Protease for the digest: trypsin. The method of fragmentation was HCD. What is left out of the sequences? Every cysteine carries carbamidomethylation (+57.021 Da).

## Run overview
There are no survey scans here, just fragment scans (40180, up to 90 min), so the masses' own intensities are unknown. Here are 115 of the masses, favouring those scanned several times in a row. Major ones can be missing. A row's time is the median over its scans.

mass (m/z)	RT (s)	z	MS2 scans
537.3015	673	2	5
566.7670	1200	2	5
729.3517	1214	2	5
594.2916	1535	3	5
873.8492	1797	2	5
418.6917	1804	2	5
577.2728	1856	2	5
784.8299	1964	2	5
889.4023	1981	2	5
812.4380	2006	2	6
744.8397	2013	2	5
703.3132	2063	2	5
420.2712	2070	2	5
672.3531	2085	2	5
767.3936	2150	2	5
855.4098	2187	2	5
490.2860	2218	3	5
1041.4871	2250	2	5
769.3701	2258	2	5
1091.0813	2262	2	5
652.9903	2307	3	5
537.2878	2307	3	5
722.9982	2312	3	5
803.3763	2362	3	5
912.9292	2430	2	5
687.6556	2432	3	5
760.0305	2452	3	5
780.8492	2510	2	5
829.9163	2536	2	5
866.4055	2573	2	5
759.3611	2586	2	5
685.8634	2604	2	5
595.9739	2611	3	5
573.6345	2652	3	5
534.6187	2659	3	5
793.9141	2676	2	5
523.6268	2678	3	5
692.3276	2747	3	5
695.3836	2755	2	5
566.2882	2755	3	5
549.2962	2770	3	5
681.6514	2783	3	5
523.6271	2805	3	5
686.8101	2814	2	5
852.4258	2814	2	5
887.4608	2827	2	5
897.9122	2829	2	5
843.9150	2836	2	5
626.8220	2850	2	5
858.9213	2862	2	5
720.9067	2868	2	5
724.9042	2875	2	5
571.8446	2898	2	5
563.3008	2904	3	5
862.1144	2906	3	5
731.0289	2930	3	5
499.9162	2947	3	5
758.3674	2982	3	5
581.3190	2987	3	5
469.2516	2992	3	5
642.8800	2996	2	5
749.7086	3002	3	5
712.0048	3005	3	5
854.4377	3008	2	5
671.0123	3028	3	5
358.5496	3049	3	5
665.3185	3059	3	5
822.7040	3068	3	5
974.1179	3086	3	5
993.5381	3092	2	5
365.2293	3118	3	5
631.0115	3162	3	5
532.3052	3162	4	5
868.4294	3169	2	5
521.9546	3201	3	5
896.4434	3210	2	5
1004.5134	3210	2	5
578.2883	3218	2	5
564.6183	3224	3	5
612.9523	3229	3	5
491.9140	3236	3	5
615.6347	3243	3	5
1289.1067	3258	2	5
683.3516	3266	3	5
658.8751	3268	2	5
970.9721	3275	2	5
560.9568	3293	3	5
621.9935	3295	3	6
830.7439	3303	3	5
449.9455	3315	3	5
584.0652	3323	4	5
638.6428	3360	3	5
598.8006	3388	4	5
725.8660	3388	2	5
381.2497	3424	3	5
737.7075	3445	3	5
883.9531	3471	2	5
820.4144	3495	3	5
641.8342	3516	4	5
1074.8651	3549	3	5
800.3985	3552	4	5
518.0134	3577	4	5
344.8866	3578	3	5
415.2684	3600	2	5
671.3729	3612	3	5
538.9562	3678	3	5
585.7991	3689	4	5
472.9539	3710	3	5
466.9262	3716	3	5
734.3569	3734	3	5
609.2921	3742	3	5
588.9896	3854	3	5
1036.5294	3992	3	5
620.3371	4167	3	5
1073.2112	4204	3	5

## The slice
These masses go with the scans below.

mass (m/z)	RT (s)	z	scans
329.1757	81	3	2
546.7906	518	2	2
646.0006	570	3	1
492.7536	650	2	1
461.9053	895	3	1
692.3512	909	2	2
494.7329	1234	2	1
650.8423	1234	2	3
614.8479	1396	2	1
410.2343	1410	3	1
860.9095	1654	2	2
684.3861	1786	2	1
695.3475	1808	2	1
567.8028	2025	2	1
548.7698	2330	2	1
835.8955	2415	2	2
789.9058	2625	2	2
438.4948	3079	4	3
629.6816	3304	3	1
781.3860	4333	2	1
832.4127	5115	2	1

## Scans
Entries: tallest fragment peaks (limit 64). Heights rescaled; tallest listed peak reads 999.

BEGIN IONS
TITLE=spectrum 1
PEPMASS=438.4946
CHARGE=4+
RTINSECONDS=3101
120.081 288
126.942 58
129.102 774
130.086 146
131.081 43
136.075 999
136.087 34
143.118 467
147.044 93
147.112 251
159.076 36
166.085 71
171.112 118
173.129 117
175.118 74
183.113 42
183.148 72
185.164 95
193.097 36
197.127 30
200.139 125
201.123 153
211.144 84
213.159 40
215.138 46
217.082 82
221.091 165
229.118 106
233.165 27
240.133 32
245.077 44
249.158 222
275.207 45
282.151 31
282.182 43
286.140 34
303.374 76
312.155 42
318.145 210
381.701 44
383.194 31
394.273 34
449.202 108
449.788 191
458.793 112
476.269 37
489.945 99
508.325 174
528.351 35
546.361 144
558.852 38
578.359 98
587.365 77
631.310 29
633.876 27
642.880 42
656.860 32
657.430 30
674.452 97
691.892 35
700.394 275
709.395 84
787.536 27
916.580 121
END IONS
Proposed sequence: YGIDEGTVELKGTIKK
Conf.: very high, 99%
Not ruled out: none
Peak annotations: y1-H2O (129.102), y1-NH3 (130.086), internal GT-CO (131.081), Y immonium (136.075), internal GI-CO (143.118), y1 (147.112), internal GT (159.076), internal GI (171.112), internal TV-CO (173.129), internal TV-H2O (183.113), a2 (193.097), internal TI-H2O (197.127), internal TV (201.123), internal TI (215.138), internal DE-CO (217.082), b2 (221.091), internal ID (229.118), internal DE (245.077), y2 (275.207), internal GID (286.140), y7++ (394.273), b4 (449.202), y8-H2O++ (449.788), y8++ (458.793), y9++ (508.325), y5-H2O (528.351), y5 (546.361), y10++ (558.852), y11-H2O++ (578.359), y11++ (587.365), y12-H2O++ (642.880), y6-NH3 (657.430), y6 (674.452), y13-H2O++ (700.394), y13++ (709.395), y7 (787.536), y8 (916.580)

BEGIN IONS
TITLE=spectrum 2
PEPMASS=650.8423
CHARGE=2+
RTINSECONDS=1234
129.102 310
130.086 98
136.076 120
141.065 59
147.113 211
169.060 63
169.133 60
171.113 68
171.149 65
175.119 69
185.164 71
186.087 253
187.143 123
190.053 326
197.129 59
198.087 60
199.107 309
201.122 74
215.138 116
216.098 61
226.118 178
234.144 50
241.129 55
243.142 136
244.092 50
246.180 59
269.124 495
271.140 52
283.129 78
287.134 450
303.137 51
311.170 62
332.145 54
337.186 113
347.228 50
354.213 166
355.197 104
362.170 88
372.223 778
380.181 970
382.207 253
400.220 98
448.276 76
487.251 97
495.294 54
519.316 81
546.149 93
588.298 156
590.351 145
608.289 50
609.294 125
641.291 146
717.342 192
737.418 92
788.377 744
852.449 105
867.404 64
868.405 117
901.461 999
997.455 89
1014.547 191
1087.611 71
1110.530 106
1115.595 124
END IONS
Proposed sequence: ANTIIAETDPQK
Conf.: very high, 99%
Not ruled out: none
Peak annotations: y1-H2O (129.102), y1-NH3 (130.086), y1 (147.113), b2-NH3 (169.060), b2 (186.087), internal TI-CO (187.143), internal TI-H2O (197.129), internal NT-H2O (198.087), internal TI (215.138), internal NT (216.098), internal PQ (226.118), b3-H2O (269.124), b3 (287.134), y3-H2O (354.213), y3-NH3 (355.197), y3 (372.223), b4-H2O (382.207), b4 (400.220), y4 (487.251), b5-H2O (495.294), y5 (588.298), y6 (717.342), y7 (788.377), y8 (901.461), y9 (1014.547), y10 (1115.595)

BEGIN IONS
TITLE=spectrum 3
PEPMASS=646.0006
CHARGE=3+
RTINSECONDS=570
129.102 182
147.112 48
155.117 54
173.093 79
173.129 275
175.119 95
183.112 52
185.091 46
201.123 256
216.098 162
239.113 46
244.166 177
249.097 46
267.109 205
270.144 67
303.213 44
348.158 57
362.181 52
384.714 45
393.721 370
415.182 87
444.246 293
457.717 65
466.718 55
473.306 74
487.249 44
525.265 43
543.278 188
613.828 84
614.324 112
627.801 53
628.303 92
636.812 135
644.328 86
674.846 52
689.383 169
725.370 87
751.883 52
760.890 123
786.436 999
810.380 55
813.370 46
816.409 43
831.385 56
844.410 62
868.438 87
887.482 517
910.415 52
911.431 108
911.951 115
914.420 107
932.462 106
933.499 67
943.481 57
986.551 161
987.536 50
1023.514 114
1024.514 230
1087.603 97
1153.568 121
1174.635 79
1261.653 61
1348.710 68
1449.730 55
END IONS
Proposed sequence: LSSQATSSSTVTPSETKPK
Conf.: very high, 99%
Not ruled out: none
Peak annotations: y1-H2O (129.102), y1 (147.112), internal AT (173.093), a2 (173.129), b2-H2O (183.112), internal PS (185.091), b2 (201.123), internal SQ (216.098), y2 (244.166), b3-H2O (270.144), y7-H2O++ (384.714), y7++ (393.721), internal TPSE (415.182), y8++ (444.246), y4 (473.306), b5 (487.249), internal PSETK (543.278), y13++ (674.846), y6 (689.383), y14++ (725.370), y15-H2O++ (751.883), y15++ (760.890), y7 (786.436), y16-NH3++ (816.409), b9-H2O (831.385), y17++ (868.438), y8 (887.482), y18++ (911.951), y9 (986.551), y10 (1087.603), y11 (1174.635), y12 (1261.653), y13 (1348.710), y14 (1449.730)

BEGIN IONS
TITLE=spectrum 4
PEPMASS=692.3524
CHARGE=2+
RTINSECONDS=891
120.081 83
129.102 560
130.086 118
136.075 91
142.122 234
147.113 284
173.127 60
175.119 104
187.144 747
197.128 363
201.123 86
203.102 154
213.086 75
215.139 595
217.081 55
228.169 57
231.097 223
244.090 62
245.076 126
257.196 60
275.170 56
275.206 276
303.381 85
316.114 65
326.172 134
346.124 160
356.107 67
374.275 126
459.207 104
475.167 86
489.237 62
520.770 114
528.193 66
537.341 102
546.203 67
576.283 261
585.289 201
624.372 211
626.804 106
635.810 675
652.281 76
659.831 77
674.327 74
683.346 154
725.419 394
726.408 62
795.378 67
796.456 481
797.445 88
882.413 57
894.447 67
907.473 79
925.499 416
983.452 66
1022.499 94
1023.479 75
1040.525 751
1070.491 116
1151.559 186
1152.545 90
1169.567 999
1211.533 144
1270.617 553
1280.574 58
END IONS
Proposed sequence: ITEDEATSYVKK
Conf.: very high, 99%
Not ruled out: none
Peak annotations: y1-H2O (129.102), y1-NH3 (130.086), Y immonium (136.075), y1 (147.113), a2 (187.144), b2-H2O (197.128), internal TE-CO (203.102), internal TE-H2O (213.086), b2 (215.139), internal ED-CO (217.081), internal VK (228.169), internal TE (231.097), internal ED (245.076), y2-H2O (257.196), y2 (275.206), internal DEA (316.114), b3-H2O (326.172), internal TED (346.124), y3 (374.275), b4 (459.207), internal TEDE (475.167), y9++ (520.770), y4 (537.341), y10-H2O++ (576.283), y10++ (585.289), y5 (624.372), y11-H2O++ (626.804), y11++ (635.810), parent-H2O++ (683.346), y6 (725.419), y7 (796.456), y8 (925.499), y9 (1040.525), y10-H2O (1151.559), y10-NH3 (1152.545), y10 (1169.567), y11 (1270.617)

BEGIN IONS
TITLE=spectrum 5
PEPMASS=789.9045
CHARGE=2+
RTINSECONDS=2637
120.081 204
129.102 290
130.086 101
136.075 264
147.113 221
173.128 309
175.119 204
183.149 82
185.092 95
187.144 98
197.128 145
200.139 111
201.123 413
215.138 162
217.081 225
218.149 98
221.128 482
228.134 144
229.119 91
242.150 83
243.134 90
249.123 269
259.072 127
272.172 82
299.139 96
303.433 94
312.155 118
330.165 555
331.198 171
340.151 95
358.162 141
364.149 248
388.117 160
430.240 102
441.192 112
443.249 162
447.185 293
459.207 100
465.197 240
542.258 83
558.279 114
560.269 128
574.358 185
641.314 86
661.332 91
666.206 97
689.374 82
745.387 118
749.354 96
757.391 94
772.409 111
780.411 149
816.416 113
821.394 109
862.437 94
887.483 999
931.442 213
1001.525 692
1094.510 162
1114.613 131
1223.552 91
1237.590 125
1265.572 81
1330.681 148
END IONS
Proposed sequence: TFDTINPTDGSVLAK
Conf.: very high, 99%
Not ruled out: none
Peak annotations: F immonium (120.081), y1-H2O (129.102), y1-NH3 (130.086), y1 (147.113), internal TI-CO (187.144), internal TI-H2O (197.128), y2-H2O (200.139), y2-NH3 (201.123), internal TI (215.138), internal DT (217.081), y2 (218.149), a2 (221.128), internal IN (228.134), b2 (249.123), internal DTI-H2O (312.155), internal DTI (330.165), b3 (364.149), b4-H2O (447.185), b4 (465.197), b5-H2O (560.269), y6 (574.358), y7 (689.374), y9 (887.483), y10 (1001.525), y11 (1114.613), y13 (1330.681)

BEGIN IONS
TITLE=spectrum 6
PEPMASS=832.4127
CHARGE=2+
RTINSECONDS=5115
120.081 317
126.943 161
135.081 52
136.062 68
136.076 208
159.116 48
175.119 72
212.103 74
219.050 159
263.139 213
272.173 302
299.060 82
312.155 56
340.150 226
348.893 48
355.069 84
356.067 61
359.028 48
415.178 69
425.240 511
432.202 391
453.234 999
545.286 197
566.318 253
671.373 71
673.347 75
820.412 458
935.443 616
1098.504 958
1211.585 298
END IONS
Proposed sequence: (-17.03)-QDLLLYDFQICPR
Conf.: very high, 99%
Not ruled out: none
Peak annotations: F immonium (120.081), Y immonium (136.076), y1 (175.119), y2 (272.173), a3 (312.155), b3 (340.150), y3-NH3 (415.178), a4 (425.240), y3 (432.202), b4 (453.234), y4 (545.286), b5 (566.318), y5 (673.347), y6 (820.412), y7 (935.443), y8 (1098.504), y9 (1211.585)

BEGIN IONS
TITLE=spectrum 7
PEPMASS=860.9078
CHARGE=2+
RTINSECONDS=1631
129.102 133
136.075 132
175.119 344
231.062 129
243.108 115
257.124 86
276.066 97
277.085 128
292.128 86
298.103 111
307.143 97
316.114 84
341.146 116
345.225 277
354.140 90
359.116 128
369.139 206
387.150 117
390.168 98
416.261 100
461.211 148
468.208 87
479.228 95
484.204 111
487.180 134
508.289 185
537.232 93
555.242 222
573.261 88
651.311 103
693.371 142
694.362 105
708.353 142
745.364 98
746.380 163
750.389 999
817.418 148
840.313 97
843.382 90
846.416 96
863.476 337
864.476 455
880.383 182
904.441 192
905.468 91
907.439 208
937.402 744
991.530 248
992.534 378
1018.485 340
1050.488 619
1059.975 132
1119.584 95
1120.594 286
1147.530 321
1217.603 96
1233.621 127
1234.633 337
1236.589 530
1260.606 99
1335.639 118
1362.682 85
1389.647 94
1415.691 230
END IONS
Proposed sequence: ALM(+15.99)ELENSASQDAAVR
Conf.: high, 90%
Not ruled out: none
Peak annotations: y1 (175.119), y3 (345.225), y4 (416.261), b4 (461.211), y7 (746.380), y8 (817.418), y9 (904.441), y10 (1018.485), y11 (1147.530), y12 (1260.606), y13 (1389.647)

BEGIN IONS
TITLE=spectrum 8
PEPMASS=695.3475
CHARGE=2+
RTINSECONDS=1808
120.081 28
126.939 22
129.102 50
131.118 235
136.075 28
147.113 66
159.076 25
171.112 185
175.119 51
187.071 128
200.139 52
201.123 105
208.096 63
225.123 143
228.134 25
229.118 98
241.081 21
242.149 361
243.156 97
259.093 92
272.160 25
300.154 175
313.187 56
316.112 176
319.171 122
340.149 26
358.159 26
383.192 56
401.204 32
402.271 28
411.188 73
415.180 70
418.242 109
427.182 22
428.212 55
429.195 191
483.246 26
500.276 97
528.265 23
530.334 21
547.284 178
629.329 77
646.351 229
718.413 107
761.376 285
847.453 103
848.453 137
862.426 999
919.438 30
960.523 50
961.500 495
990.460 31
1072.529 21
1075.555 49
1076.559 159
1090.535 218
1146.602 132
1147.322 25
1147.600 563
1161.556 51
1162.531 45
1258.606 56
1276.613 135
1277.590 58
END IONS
Proposed sequence: LGEEVTDVEVGSR
Conf.: very high, 99%
Not ruled out: none
Peak annotations: internal GE-CO (159.076), b2 (171.112), y1 (175.119), internal GE (187.071), internal VT (201.123), internal EV (229.118), internal EE-H2O (241.081), internal EE (259.093), a3 (272.160), b3 (300.154), internal GEE (316.112), y3 (319.171), internal EEV-H2O (340.149), internal EEV (358.159), a4 (401.204), b4-H2O (411.188), internal GEEV (415.180), y4 (418.242), b4 (429.195), b5 (528.265), y5 (547.284), y6-NH3 (629.329), y6 (646.351), y7 (761.376), y8 (862.426), y9 (961.500), y10-H2O (1072.529), y10 (1090.535)

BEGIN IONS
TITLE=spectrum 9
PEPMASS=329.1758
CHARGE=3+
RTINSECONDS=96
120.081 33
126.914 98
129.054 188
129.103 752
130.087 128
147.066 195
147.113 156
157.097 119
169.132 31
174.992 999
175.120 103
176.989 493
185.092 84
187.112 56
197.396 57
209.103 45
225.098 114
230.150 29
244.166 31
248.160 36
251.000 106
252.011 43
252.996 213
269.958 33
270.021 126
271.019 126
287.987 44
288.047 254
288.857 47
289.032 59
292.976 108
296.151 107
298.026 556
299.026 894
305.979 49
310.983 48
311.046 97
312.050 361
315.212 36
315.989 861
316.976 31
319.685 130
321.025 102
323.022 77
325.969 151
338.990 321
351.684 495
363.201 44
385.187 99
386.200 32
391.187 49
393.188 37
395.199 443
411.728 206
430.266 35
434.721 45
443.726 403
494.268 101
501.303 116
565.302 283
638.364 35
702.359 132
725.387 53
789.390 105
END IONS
Proposed sequence: VPSHAVM(+15.99)TK
Conf.: very high, 99%
Not ruled out: none
Peak annotations: y1-H2O (129.103), y1-NH3 (130.087), y1 (147.113), a2 (169.132), y2-H2O (230.150), y2 (248.160), y8+++ (296.151), y6-CH4SO++ (319.685), y6++ (351.684), internal PSHA (393.188), y3 (395.199), y8-CH4SO++ (411.728), y4-CH4SO (430.266), y8-H2O++ (434.721), y8++ (443.726), y4 (494.268), y5-CH4SO (501.303), y5 (565.302), y6-CH4SO (638.364), y6 (702.359), y7 (789.390)

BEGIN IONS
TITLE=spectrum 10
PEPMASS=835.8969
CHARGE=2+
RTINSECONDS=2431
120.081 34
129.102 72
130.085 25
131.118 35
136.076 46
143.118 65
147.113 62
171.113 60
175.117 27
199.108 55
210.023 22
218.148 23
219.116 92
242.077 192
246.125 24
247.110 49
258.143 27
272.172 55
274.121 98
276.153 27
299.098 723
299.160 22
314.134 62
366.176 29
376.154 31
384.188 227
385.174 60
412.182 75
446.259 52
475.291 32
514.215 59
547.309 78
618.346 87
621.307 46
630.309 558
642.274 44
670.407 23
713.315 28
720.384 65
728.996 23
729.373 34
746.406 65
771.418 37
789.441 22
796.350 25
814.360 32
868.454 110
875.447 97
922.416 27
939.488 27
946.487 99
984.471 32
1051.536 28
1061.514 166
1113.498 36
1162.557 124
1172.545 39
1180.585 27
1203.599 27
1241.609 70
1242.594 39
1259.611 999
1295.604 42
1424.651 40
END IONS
Proposed sequence: unknown

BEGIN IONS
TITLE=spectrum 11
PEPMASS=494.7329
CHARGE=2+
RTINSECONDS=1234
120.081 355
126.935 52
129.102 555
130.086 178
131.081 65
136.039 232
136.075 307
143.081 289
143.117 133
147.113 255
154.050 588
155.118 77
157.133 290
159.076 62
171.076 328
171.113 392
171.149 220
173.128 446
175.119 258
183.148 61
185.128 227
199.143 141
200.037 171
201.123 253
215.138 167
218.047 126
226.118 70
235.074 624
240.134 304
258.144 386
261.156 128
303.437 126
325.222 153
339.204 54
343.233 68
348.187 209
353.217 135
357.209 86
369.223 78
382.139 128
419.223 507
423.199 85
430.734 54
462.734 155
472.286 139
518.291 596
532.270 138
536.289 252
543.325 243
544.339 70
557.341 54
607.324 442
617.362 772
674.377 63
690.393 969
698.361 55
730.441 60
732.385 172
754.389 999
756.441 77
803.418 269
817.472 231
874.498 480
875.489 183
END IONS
Proposed sequence: SM(+15.99)FALM(+15.99)TR
Conf.: very high, 99%
Not ruled out: none
Peak annotations: F immonium (120.081), b2-CH4SO (171.076), y1 (175.119), b2 (235.074), b3 (382.139), y3 (423.199), parent-CH4SO++ (462.734), y4-CH4SO (472.286), y4 (536.289), y5-CH4SO (543.325), y5 (607.324), y6-CH4SO (690.393), y6 (754.389)
Probable second peptide in the scan: LGSIVVASNK/2 at m/z 494.29, with y1 (147.113), b2 (171.113), b3 (258.144), y2 (261.156), y3 (348.187), y4 (419.223), y5 (518.291), y6 (617.362), y7 (730.441), y8 (817.472), y9 (874.498)

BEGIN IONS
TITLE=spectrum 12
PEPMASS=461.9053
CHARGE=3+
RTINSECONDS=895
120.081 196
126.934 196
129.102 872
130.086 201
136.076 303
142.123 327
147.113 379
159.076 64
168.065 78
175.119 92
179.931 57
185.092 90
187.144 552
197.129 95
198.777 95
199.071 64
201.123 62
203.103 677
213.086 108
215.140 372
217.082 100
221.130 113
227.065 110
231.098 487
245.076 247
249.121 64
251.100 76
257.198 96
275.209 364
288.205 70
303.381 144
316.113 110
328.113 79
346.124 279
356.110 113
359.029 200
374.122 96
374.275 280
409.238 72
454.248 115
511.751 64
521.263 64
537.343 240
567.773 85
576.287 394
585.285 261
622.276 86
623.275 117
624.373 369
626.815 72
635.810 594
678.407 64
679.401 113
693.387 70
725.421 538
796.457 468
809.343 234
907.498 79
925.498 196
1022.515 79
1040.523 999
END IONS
Same neutral mass as scan 4, in a different charge state and at about the same time. Recurring here: scan 4's y4, y5, y6, y7, y8, y9, y10++ and y11++.
Proposed sequence: ITEDEATSYVKK
Conf.: very high, 99%
Not ruled out: none
Peak annotations: y1-H2O (129.102), y1-NH3 (130.086), Y immonium (136.076), y1 (147.113), a2 (187.144), b2-H2O (197.129), internal TE-CO (203.103), internal TE-H2O (213.086), b2 (215.140), internal ED-CO (217.082), internal ED-H2O (227.065), internal TE (231.098), internal ED (245.076), internal SY (251.100), y2-H2O (257.198), y2 (275.209), internal DEA (316.113), internal TED-H2O (328.113), internal TED (346.124), internal EDE-H2O (356.110), internal EDE (374.122), y3 (374.275), y8-H2O++ (454.248), y4 (537.343), y10-H2O++ (576.287), y10++ (585.285), y5 (624.373), y11-H2O++ (626.815), y11++ (635.810), y6 (725.421), y7 (796.457), y8-H2O (907.498), y8 (925.498), y9-H2O (1022.515), y9 (1040.523)

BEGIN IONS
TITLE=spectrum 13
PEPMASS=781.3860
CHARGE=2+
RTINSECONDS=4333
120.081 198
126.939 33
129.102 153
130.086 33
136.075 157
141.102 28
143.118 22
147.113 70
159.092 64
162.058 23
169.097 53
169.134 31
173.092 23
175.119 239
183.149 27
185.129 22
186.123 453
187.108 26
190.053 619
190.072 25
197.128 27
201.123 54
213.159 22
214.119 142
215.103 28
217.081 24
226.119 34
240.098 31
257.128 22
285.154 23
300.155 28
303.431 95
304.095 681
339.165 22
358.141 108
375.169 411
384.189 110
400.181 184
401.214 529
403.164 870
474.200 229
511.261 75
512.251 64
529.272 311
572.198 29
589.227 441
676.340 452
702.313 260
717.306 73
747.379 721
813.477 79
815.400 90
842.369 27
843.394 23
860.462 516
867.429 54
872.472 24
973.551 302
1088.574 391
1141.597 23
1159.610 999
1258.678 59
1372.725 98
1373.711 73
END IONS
Proposed sequence: (+42.01)-M(+15.99)NVADLLAFQPER
Conf.: very high, 99%
Not ruled out: none
Peak annotations: F immonium (120.081), a1 (162.058), y1 (175.119), internal LA (185.129), internal NV-CO (186.123), b1 (190.053), internal NV (214.119), internal QP (226.119), b2-CH4SO (240.098), internal NVA (285.154), internal ADL (300.155), b2 (304.095), b3-CH4SO (339.165), a3 (375.169), y3-NH3 (384.189), internal NVAD (400.181), y3 (401.214), b3 (403.164), b4 (474.200), y4-H2O (511.261), y4-NH3 (512.251), y4 (529.272), b5-NH3 (572.198), b5 (589.227), y5 (676.340), b6 (702.313), y6 (747.379), b7 (815.400), y7 (860.462), y8 (973.551), y9 (1088.574), y10-H2O (1141.597), y10 (1159.610), y11 (1258.678), y12 (1372.725)

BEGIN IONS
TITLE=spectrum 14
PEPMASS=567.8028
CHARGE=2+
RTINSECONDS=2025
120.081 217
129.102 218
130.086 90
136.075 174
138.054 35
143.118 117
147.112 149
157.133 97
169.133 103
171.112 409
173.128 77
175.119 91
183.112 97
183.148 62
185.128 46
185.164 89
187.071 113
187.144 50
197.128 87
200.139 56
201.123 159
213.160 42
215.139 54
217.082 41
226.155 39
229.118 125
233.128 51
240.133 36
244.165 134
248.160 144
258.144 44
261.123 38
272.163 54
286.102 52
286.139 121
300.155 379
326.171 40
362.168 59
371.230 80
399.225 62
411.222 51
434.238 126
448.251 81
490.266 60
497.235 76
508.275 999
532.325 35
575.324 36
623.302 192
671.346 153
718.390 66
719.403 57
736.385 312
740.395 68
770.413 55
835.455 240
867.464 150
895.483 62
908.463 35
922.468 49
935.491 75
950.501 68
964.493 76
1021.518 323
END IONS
Proposed sequence: LGEVLDPYTK
Conf.: high, 90%
Not ruled out: none
Peak annotations: y1-H2O (129.102), y1-NH3 (130.086), Y immonium (136.075), a2 (143.118), y1 (147.112), b2 (171.112), internal VL-CO (185.164), internal GE (187.071), internal EV-CO (201.123), internal VL (213.160), internal EV (229.118), internal PY-CO (233.128), y2 (248.160), internal PY (261.123), a3 (272.163), internal GEV (286.139), b3 (300.155), internal LDP (326.171), internal PYT (362.168), a4 (371.230), b4 (399.225), y3 (411.222), y4-H2O (490.266), y4 (508.275), y5 (623.302), y6 (736.385), y7 (835.455), y8 (964.493), y9 (1021.518)

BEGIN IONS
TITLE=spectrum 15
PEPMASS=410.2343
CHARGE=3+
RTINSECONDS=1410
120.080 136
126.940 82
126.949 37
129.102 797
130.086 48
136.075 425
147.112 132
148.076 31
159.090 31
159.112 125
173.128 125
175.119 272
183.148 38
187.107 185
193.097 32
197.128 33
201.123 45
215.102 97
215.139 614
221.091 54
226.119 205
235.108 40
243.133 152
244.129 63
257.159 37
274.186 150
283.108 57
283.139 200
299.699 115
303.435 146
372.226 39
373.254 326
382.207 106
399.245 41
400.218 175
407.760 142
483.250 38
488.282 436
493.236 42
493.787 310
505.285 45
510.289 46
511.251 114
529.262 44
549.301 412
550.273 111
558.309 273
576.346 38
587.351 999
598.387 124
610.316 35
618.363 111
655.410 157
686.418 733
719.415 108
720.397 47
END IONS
Proposed sequence: LEGDKVVDVVR
Conf.: very high, 99%
Not ruled out: none
Peak annotations: y1 (175.119), internal VD-CO (187.107), internal VD (215.102), a2 (215.139), b2 (243.133), internal DK (244.129), y2-NH3 (257.159), y2 (274.186), y3 (373.254), y7-NH3++ (399.245), internal GDKV (400.218), y7++ (407.760), y4 (488.282), y9++ (493.787), y10-H2O++ (549.301), y10++ (558.309), y5 (587.351), y6 (686.418)

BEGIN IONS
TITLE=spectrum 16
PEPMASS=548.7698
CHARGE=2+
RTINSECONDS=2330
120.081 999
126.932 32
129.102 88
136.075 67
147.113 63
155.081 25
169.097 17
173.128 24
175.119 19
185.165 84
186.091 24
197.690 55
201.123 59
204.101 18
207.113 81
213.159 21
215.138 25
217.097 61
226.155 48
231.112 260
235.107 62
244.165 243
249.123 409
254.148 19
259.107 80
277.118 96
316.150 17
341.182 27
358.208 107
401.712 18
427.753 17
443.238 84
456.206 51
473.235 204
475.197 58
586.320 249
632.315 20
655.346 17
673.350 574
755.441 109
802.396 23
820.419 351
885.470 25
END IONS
Proposed sequence: EFFSLDNPK
Conf.: very high, 99%
Not ruled out: none
Peak annotations: F immonium (120.081), y1-H2O (129.102), y1 (147.113), internal SL-CO (173.128), internal SL (201.123), internal FS-CO (207.113), internal FS-H2O (217.097), y2-H2O (226.155), internal FS (235.107), y2 (244.165), a2 (249.123), b2-H2O (259.107), b2 (277.118), internal SLD (316.150), y3-NH3 (341.182), y3 (358.208), y7-H2O++ (401.712), y4-NH3 (456.206), y4 (473.235), y5 (586.320), y6-H2O (655.346), y6 (673.350), y7 (820.419)

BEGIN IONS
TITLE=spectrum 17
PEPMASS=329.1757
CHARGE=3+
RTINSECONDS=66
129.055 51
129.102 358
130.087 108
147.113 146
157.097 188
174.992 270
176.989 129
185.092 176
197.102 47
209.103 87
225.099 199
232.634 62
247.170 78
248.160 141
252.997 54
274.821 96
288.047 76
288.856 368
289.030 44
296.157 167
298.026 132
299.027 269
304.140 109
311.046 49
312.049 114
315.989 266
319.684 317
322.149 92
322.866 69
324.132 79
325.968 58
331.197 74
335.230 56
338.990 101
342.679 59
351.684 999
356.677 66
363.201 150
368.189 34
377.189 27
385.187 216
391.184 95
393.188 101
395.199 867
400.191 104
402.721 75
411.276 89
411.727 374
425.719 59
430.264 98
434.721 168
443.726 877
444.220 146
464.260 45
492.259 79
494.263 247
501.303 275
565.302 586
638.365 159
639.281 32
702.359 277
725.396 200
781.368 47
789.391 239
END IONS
Same precursor as scan 9 and at about the same time. Shared peaks include scan 9's y2, y3, y4, y5, y6, y6++, y7 and y8++.
Proposed sequence: VPSHAVM(+15.99)TK
Conf.: very high, 99%
Not ruled out: none
Peak annotations: y1-H2O (129.102), y1-NH3 (130.087), y1 (147.113), internal PS-CO (157.097), internal PS (185.092), internal SH-CO (197.102), internal HA (209.103), internal SH (225.099), y2 (248.160), internal PSH-H2O (304.140), y6-CH4SO++ (319.684), internal PSH (322.149), y3-CH4SO (331.197), y6-H2O++ (342.679), y6++ (351.684), y3-H2O (377.189), internal PSHA (393.188), y3 (395.199), y8-CH4SO++ (411.727), y4-CH4SO (430.264), y8-H2O++ (434.721), y8++ (443.726), a5 (464.260), b5 (492.259), y4 (494.263), y5-CH4SO (501.303), y5 (565.302), y6-CH4SO (638.365), y6 (702.359), y7-CH4SO (725.396), y7 (789.391)

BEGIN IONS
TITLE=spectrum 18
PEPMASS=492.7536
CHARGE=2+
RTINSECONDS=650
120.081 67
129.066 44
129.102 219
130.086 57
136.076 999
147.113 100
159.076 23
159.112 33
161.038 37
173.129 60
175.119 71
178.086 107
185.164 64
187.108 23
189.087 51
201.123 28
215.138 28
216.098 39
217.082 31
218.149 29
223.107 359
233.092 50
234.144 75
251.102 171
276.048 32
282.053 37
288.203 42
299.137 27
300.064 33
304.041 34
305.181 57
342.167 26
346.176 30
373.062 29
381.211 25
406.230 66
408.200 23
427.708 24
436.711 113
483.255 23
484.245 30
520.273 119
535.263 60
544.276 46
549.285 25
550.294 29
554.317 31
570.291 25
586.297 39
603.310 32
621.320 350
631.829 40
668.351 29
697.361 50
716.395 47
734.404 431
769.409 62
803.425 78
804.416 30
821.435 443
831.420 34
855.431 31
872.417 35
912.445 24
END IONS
Proposed sequence: YSLTNTASK
Conf.: very high, 99%
Not ruled out: none
Peak annotations: y1-H2O (129.102), y1-NH3 (130.086), Y immonium (136.076), y1 (147.113), internal AS (159.076), internal SL-CO (173.129), internal SL (201.123), internal LT (215.138), internal TN (216.098), a2 (223.107), b2-H2O (233.092), y2 (234.144), b2 (251.102), y3 (305.181), b3-H2O (346.176), y4 (406.230), y5 (520.273), y6-H2O (603.310), y6 (621.320), y7-H2O (716.395), y7 (734.404), y8-H2O (803.425), y8-NH3 (804.416), y8 (821.435)

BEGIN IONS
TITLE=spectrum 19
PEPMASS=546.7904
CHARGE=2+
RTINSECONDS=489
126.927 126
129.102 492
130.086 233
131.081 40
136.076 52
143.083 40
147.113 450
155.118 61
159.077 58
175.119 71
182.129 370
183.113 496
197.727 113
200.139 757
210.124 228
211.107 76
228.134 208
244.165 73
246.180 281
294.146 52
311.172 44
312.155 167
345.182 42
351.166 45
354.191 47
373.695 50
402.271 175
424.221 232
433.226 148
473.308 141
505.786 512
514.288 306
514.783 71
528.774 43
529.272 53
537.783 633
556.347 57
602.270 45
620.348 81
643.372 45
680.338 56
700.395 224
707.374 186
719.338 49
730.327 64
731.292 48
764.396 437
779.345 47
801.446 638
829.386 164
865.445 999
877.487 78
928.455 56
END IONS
Proposed sequence: QVTGSM(+15.99)AGVVK
Conf.: very high, 99%
Not ruled out: none
Peak annotations: y1-H2O (129.102), y1-NH3 (130.086), internal TG-CO (131.081), y1 (147.113), internal TG (159.077), a2 (200.139), b2-H2O (210.124), b2-NH3 (211.107), b2 (228.134), y2 (246.180), b3-H2O (311.172), b3-NH3 (312.155), y7-H2O++ (345.182), y7++ (354.191), y8-H2O++ (373.695), y4 (402.271), y9-H2O++ (424.221), y9++ (433.226), y5 (473.308), parent-H2O++ (537.783), y6-CH4SO (556.347), y6 (620.348), y7-CH4SO (643.372), y8-CH4SO (700.395), y7 (707.374), y8 (764.396), y9-CH4SO (801.446), b9-H2O (829.386), y9 (865.445), b10-H2O (928.455)

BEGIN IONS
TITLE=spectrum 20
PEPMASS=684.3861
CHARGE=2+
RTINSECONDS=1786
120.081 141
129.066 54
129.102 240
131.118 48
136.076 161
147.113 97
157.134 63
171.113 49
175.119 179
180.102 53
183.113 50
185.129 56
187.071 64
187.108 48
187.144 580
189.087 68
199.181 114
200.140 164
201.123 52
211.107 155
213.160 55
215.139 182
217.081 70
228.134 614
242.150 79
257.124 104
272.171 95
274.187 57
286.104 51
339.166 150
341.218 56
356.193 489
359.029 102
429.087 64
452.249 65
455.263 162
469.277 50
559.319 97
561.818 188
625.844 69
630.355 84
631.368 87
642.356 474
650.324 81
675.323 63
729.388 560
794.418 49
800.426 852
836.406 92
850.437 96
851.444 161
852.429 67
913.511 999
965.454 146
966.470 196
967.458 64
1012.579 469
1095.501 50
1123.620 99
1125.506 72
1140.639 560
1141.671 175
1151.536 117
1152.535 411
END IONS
Proposed sequence: VQQVLASPGALER
Conf.: very high, 99%
Not ruled out: none
Peak annotations: internal GA (129.066), internal LA-CO (157.134), y1 (175.119), internal LA (185.129), a2 (200.140), b2-NH3 (211.107), internal VL (213.160), b2 (228.134), internal GAL (242.150), internal QQ (257.124), b3-NH3 (339.166), internal QVL (341.218), b3 (356.193), b4 (455.263), internal QQVL (469.277), y11-H2O++ (561.818), y12-H2O++ (625.844), y6 (642.356), y7 (729.388), y8 (800.426), y9 (913.511), y10 (1012.579), y11-NH3 (1123.620), y11 (1140.639)

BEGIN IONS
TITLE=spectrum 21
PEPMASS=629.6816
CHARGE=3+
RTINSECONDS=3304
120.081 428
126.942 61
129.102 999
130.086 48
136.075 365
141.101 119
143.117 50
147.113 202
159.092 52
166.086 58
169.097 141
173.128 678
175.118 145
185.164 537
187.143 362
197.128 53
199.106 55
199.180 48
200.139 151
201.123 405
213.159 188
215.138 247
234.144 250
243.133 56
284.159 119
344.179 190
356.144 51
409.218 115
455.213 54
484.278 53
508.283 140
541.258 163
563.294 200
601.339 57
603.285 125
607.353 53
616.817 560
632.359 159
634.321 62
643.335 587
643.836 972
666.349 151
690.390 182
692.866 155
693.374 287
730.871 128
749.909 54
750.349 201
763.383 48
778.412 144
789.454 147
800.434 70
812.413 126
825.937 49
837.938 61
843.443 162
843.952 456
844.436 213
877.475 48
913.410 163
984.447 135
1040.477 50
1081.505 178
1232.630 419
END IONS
Proposed sequence: LVTIEVPEEVSKPYQR
Conf.: high, 95%
Not ruled out: none
Peak annotations: Y immonium (136.075), y1 (175.118), a2 (185.164), b2 (213.159), internal TIE (344.179), internal PEE (356.144), internal EVPE (455.213), y4 (563.294), y10++ (616.817), y11++ (666.349), y12++ (730.871), y6 (778.412), y14++ (837.938), y7 (877.475), y10 (1232.630)

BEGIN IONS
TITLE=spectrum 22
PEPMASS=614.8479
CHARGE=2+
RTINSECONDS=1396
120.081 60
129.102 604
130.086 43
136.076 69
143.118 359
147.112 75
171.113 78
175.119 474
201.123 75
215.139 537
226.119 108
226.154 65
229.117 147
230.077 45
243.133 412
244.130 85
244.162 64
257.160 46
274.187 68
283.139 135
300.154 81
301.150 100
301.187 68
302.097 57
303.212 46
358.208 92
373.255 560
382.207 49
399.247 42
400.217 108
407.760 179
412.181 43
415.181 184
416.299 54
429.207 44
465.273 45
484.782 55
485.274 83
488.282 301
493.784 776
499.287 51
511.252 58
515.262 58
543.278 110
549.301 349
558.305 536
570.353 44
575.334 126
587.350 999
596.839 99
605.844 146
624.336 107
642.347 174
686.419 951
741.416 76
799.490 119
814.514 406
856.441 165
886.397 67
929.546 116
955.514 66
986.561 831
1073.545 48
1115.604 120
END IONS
The same neutral mass as scan 15, in a different charge state and at about the same time. Shared peaks include that scan's y2, y3, y4, y5, y6, y7++, y9++ and y10++.
Proposed sequence: LEGDKVVDVVR
Conf.: very high, 99%
Not ruled out: none
Peak annotations: y1 (175.119), a2 (215.139), b2 (243.133), internal DK (244.130), y2-NH3 (257.160), y2 (274.187), b3 (300.154), internal GDK (301.150), internal EGD (302.097), y3 (373.255), y7-NH3++ (399.247), internal GDKV (400.217), y7++ (407.760), b4 (415.181), y8++ (465.273), y9-H2O++ (484.782), y9-NH3++ (485.274), y4 (488.282), y9++ (493.784), b5 (543.278), y10-H2O++ (549.301), y10++ (558.305), y5 (587.350), parent-H2O++ (605.844), b6-H2O (624.336), b6 (642.347), y6 (686.419), b7 (741.416), y7 (814.514), b8 (856.441), y8 (929.546), b9 (955.514), y9 (986.561), y10 (1115.604)

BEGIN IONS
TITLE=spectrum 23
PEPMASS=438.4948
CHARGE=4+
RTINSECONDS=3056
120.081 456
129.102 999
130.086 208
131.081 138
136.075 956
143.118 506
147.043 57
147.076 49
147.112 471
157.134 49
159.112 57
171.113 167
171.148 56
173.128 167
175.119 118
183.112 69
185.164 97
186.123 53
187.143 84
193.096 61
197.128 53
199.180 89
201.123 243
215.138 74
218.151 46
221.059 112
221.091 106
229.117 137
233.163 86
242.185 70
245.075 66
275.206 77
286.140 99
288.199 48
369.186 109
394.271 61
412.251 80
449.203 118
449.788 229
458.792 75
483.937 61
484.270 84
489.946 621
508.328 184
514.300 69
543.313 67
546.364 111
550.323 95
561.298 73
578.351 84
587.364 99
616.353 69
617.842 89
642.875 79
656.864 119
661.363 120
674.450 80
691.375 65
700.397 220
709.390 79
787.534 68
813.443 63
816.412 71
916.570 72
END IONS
Same precursor as scan 1. Shared peaks include scan 1's y6, y7, y7++, y8, y8++, y9++, y11++ and y13++.
Proposed sequence: YGIDEGTVELKGTIKK
Conf.: very high, 99%
Not ruled out: none
Peak annotations: y1-H2O (129.102), y1-NH3 (130.086), Y immonium (136.075), y1 (147.112), a2 (193.096), b2 (221.091), y2 (275.206), internal GID (286.140), y7++ (394.271), b4 (449.203), y8-H2O++ (449.788), y8++ (458.792), y9++ (508.328), y5 (546.364), y11-H2O++ (578.351), y11++ (587.364), y12-H2O++ (642.875), y6 (674.450), y13-H2O++ (700.397), y13++ (709.390), y7 (787.534), y8 (916.570)

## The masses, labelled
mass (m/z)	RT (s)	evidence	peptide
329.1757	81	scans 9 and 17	VPSHAVM(+15.99)TK
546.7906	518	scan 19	QVTGSM(+15.99)AGVVK
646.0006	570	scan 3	LSSQATSSSTVTPSETKPK
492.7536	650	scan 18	YSLTNTASK
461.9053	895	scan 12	ITEDEATSYVKK
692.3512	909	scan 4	ITEDEATSYVKK
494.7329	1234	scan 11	SM(+15.99)FALM(+15.99)TR
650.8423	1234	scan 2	ANTIIAETDPQK
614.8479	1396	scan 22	LEGDKVVDVVR
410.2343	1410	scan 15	LEGDKVVDVVR
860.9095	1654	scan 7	ALM(+15.99)ELENSASQDAAVR
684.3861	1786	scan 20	VQQVLASPGALER
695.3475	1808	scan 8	LGEEVTDVEVGSR
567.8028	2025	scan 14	LGEVLDPYTK
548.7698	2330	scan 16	EFFSLDNPK
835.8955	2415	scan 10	not assigned
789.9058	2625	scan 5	TFDTINPTDGSVLAK
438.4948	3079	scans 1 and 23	YGIDEGTVELKGTIKK
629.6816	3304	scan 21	LVTIEVPEEVSKPYQR
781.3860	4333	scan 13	(+42.01)-M(+15.99)NVADLLAFQPER
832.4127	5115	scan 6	(-17.03)-QDLLLYDFQICPR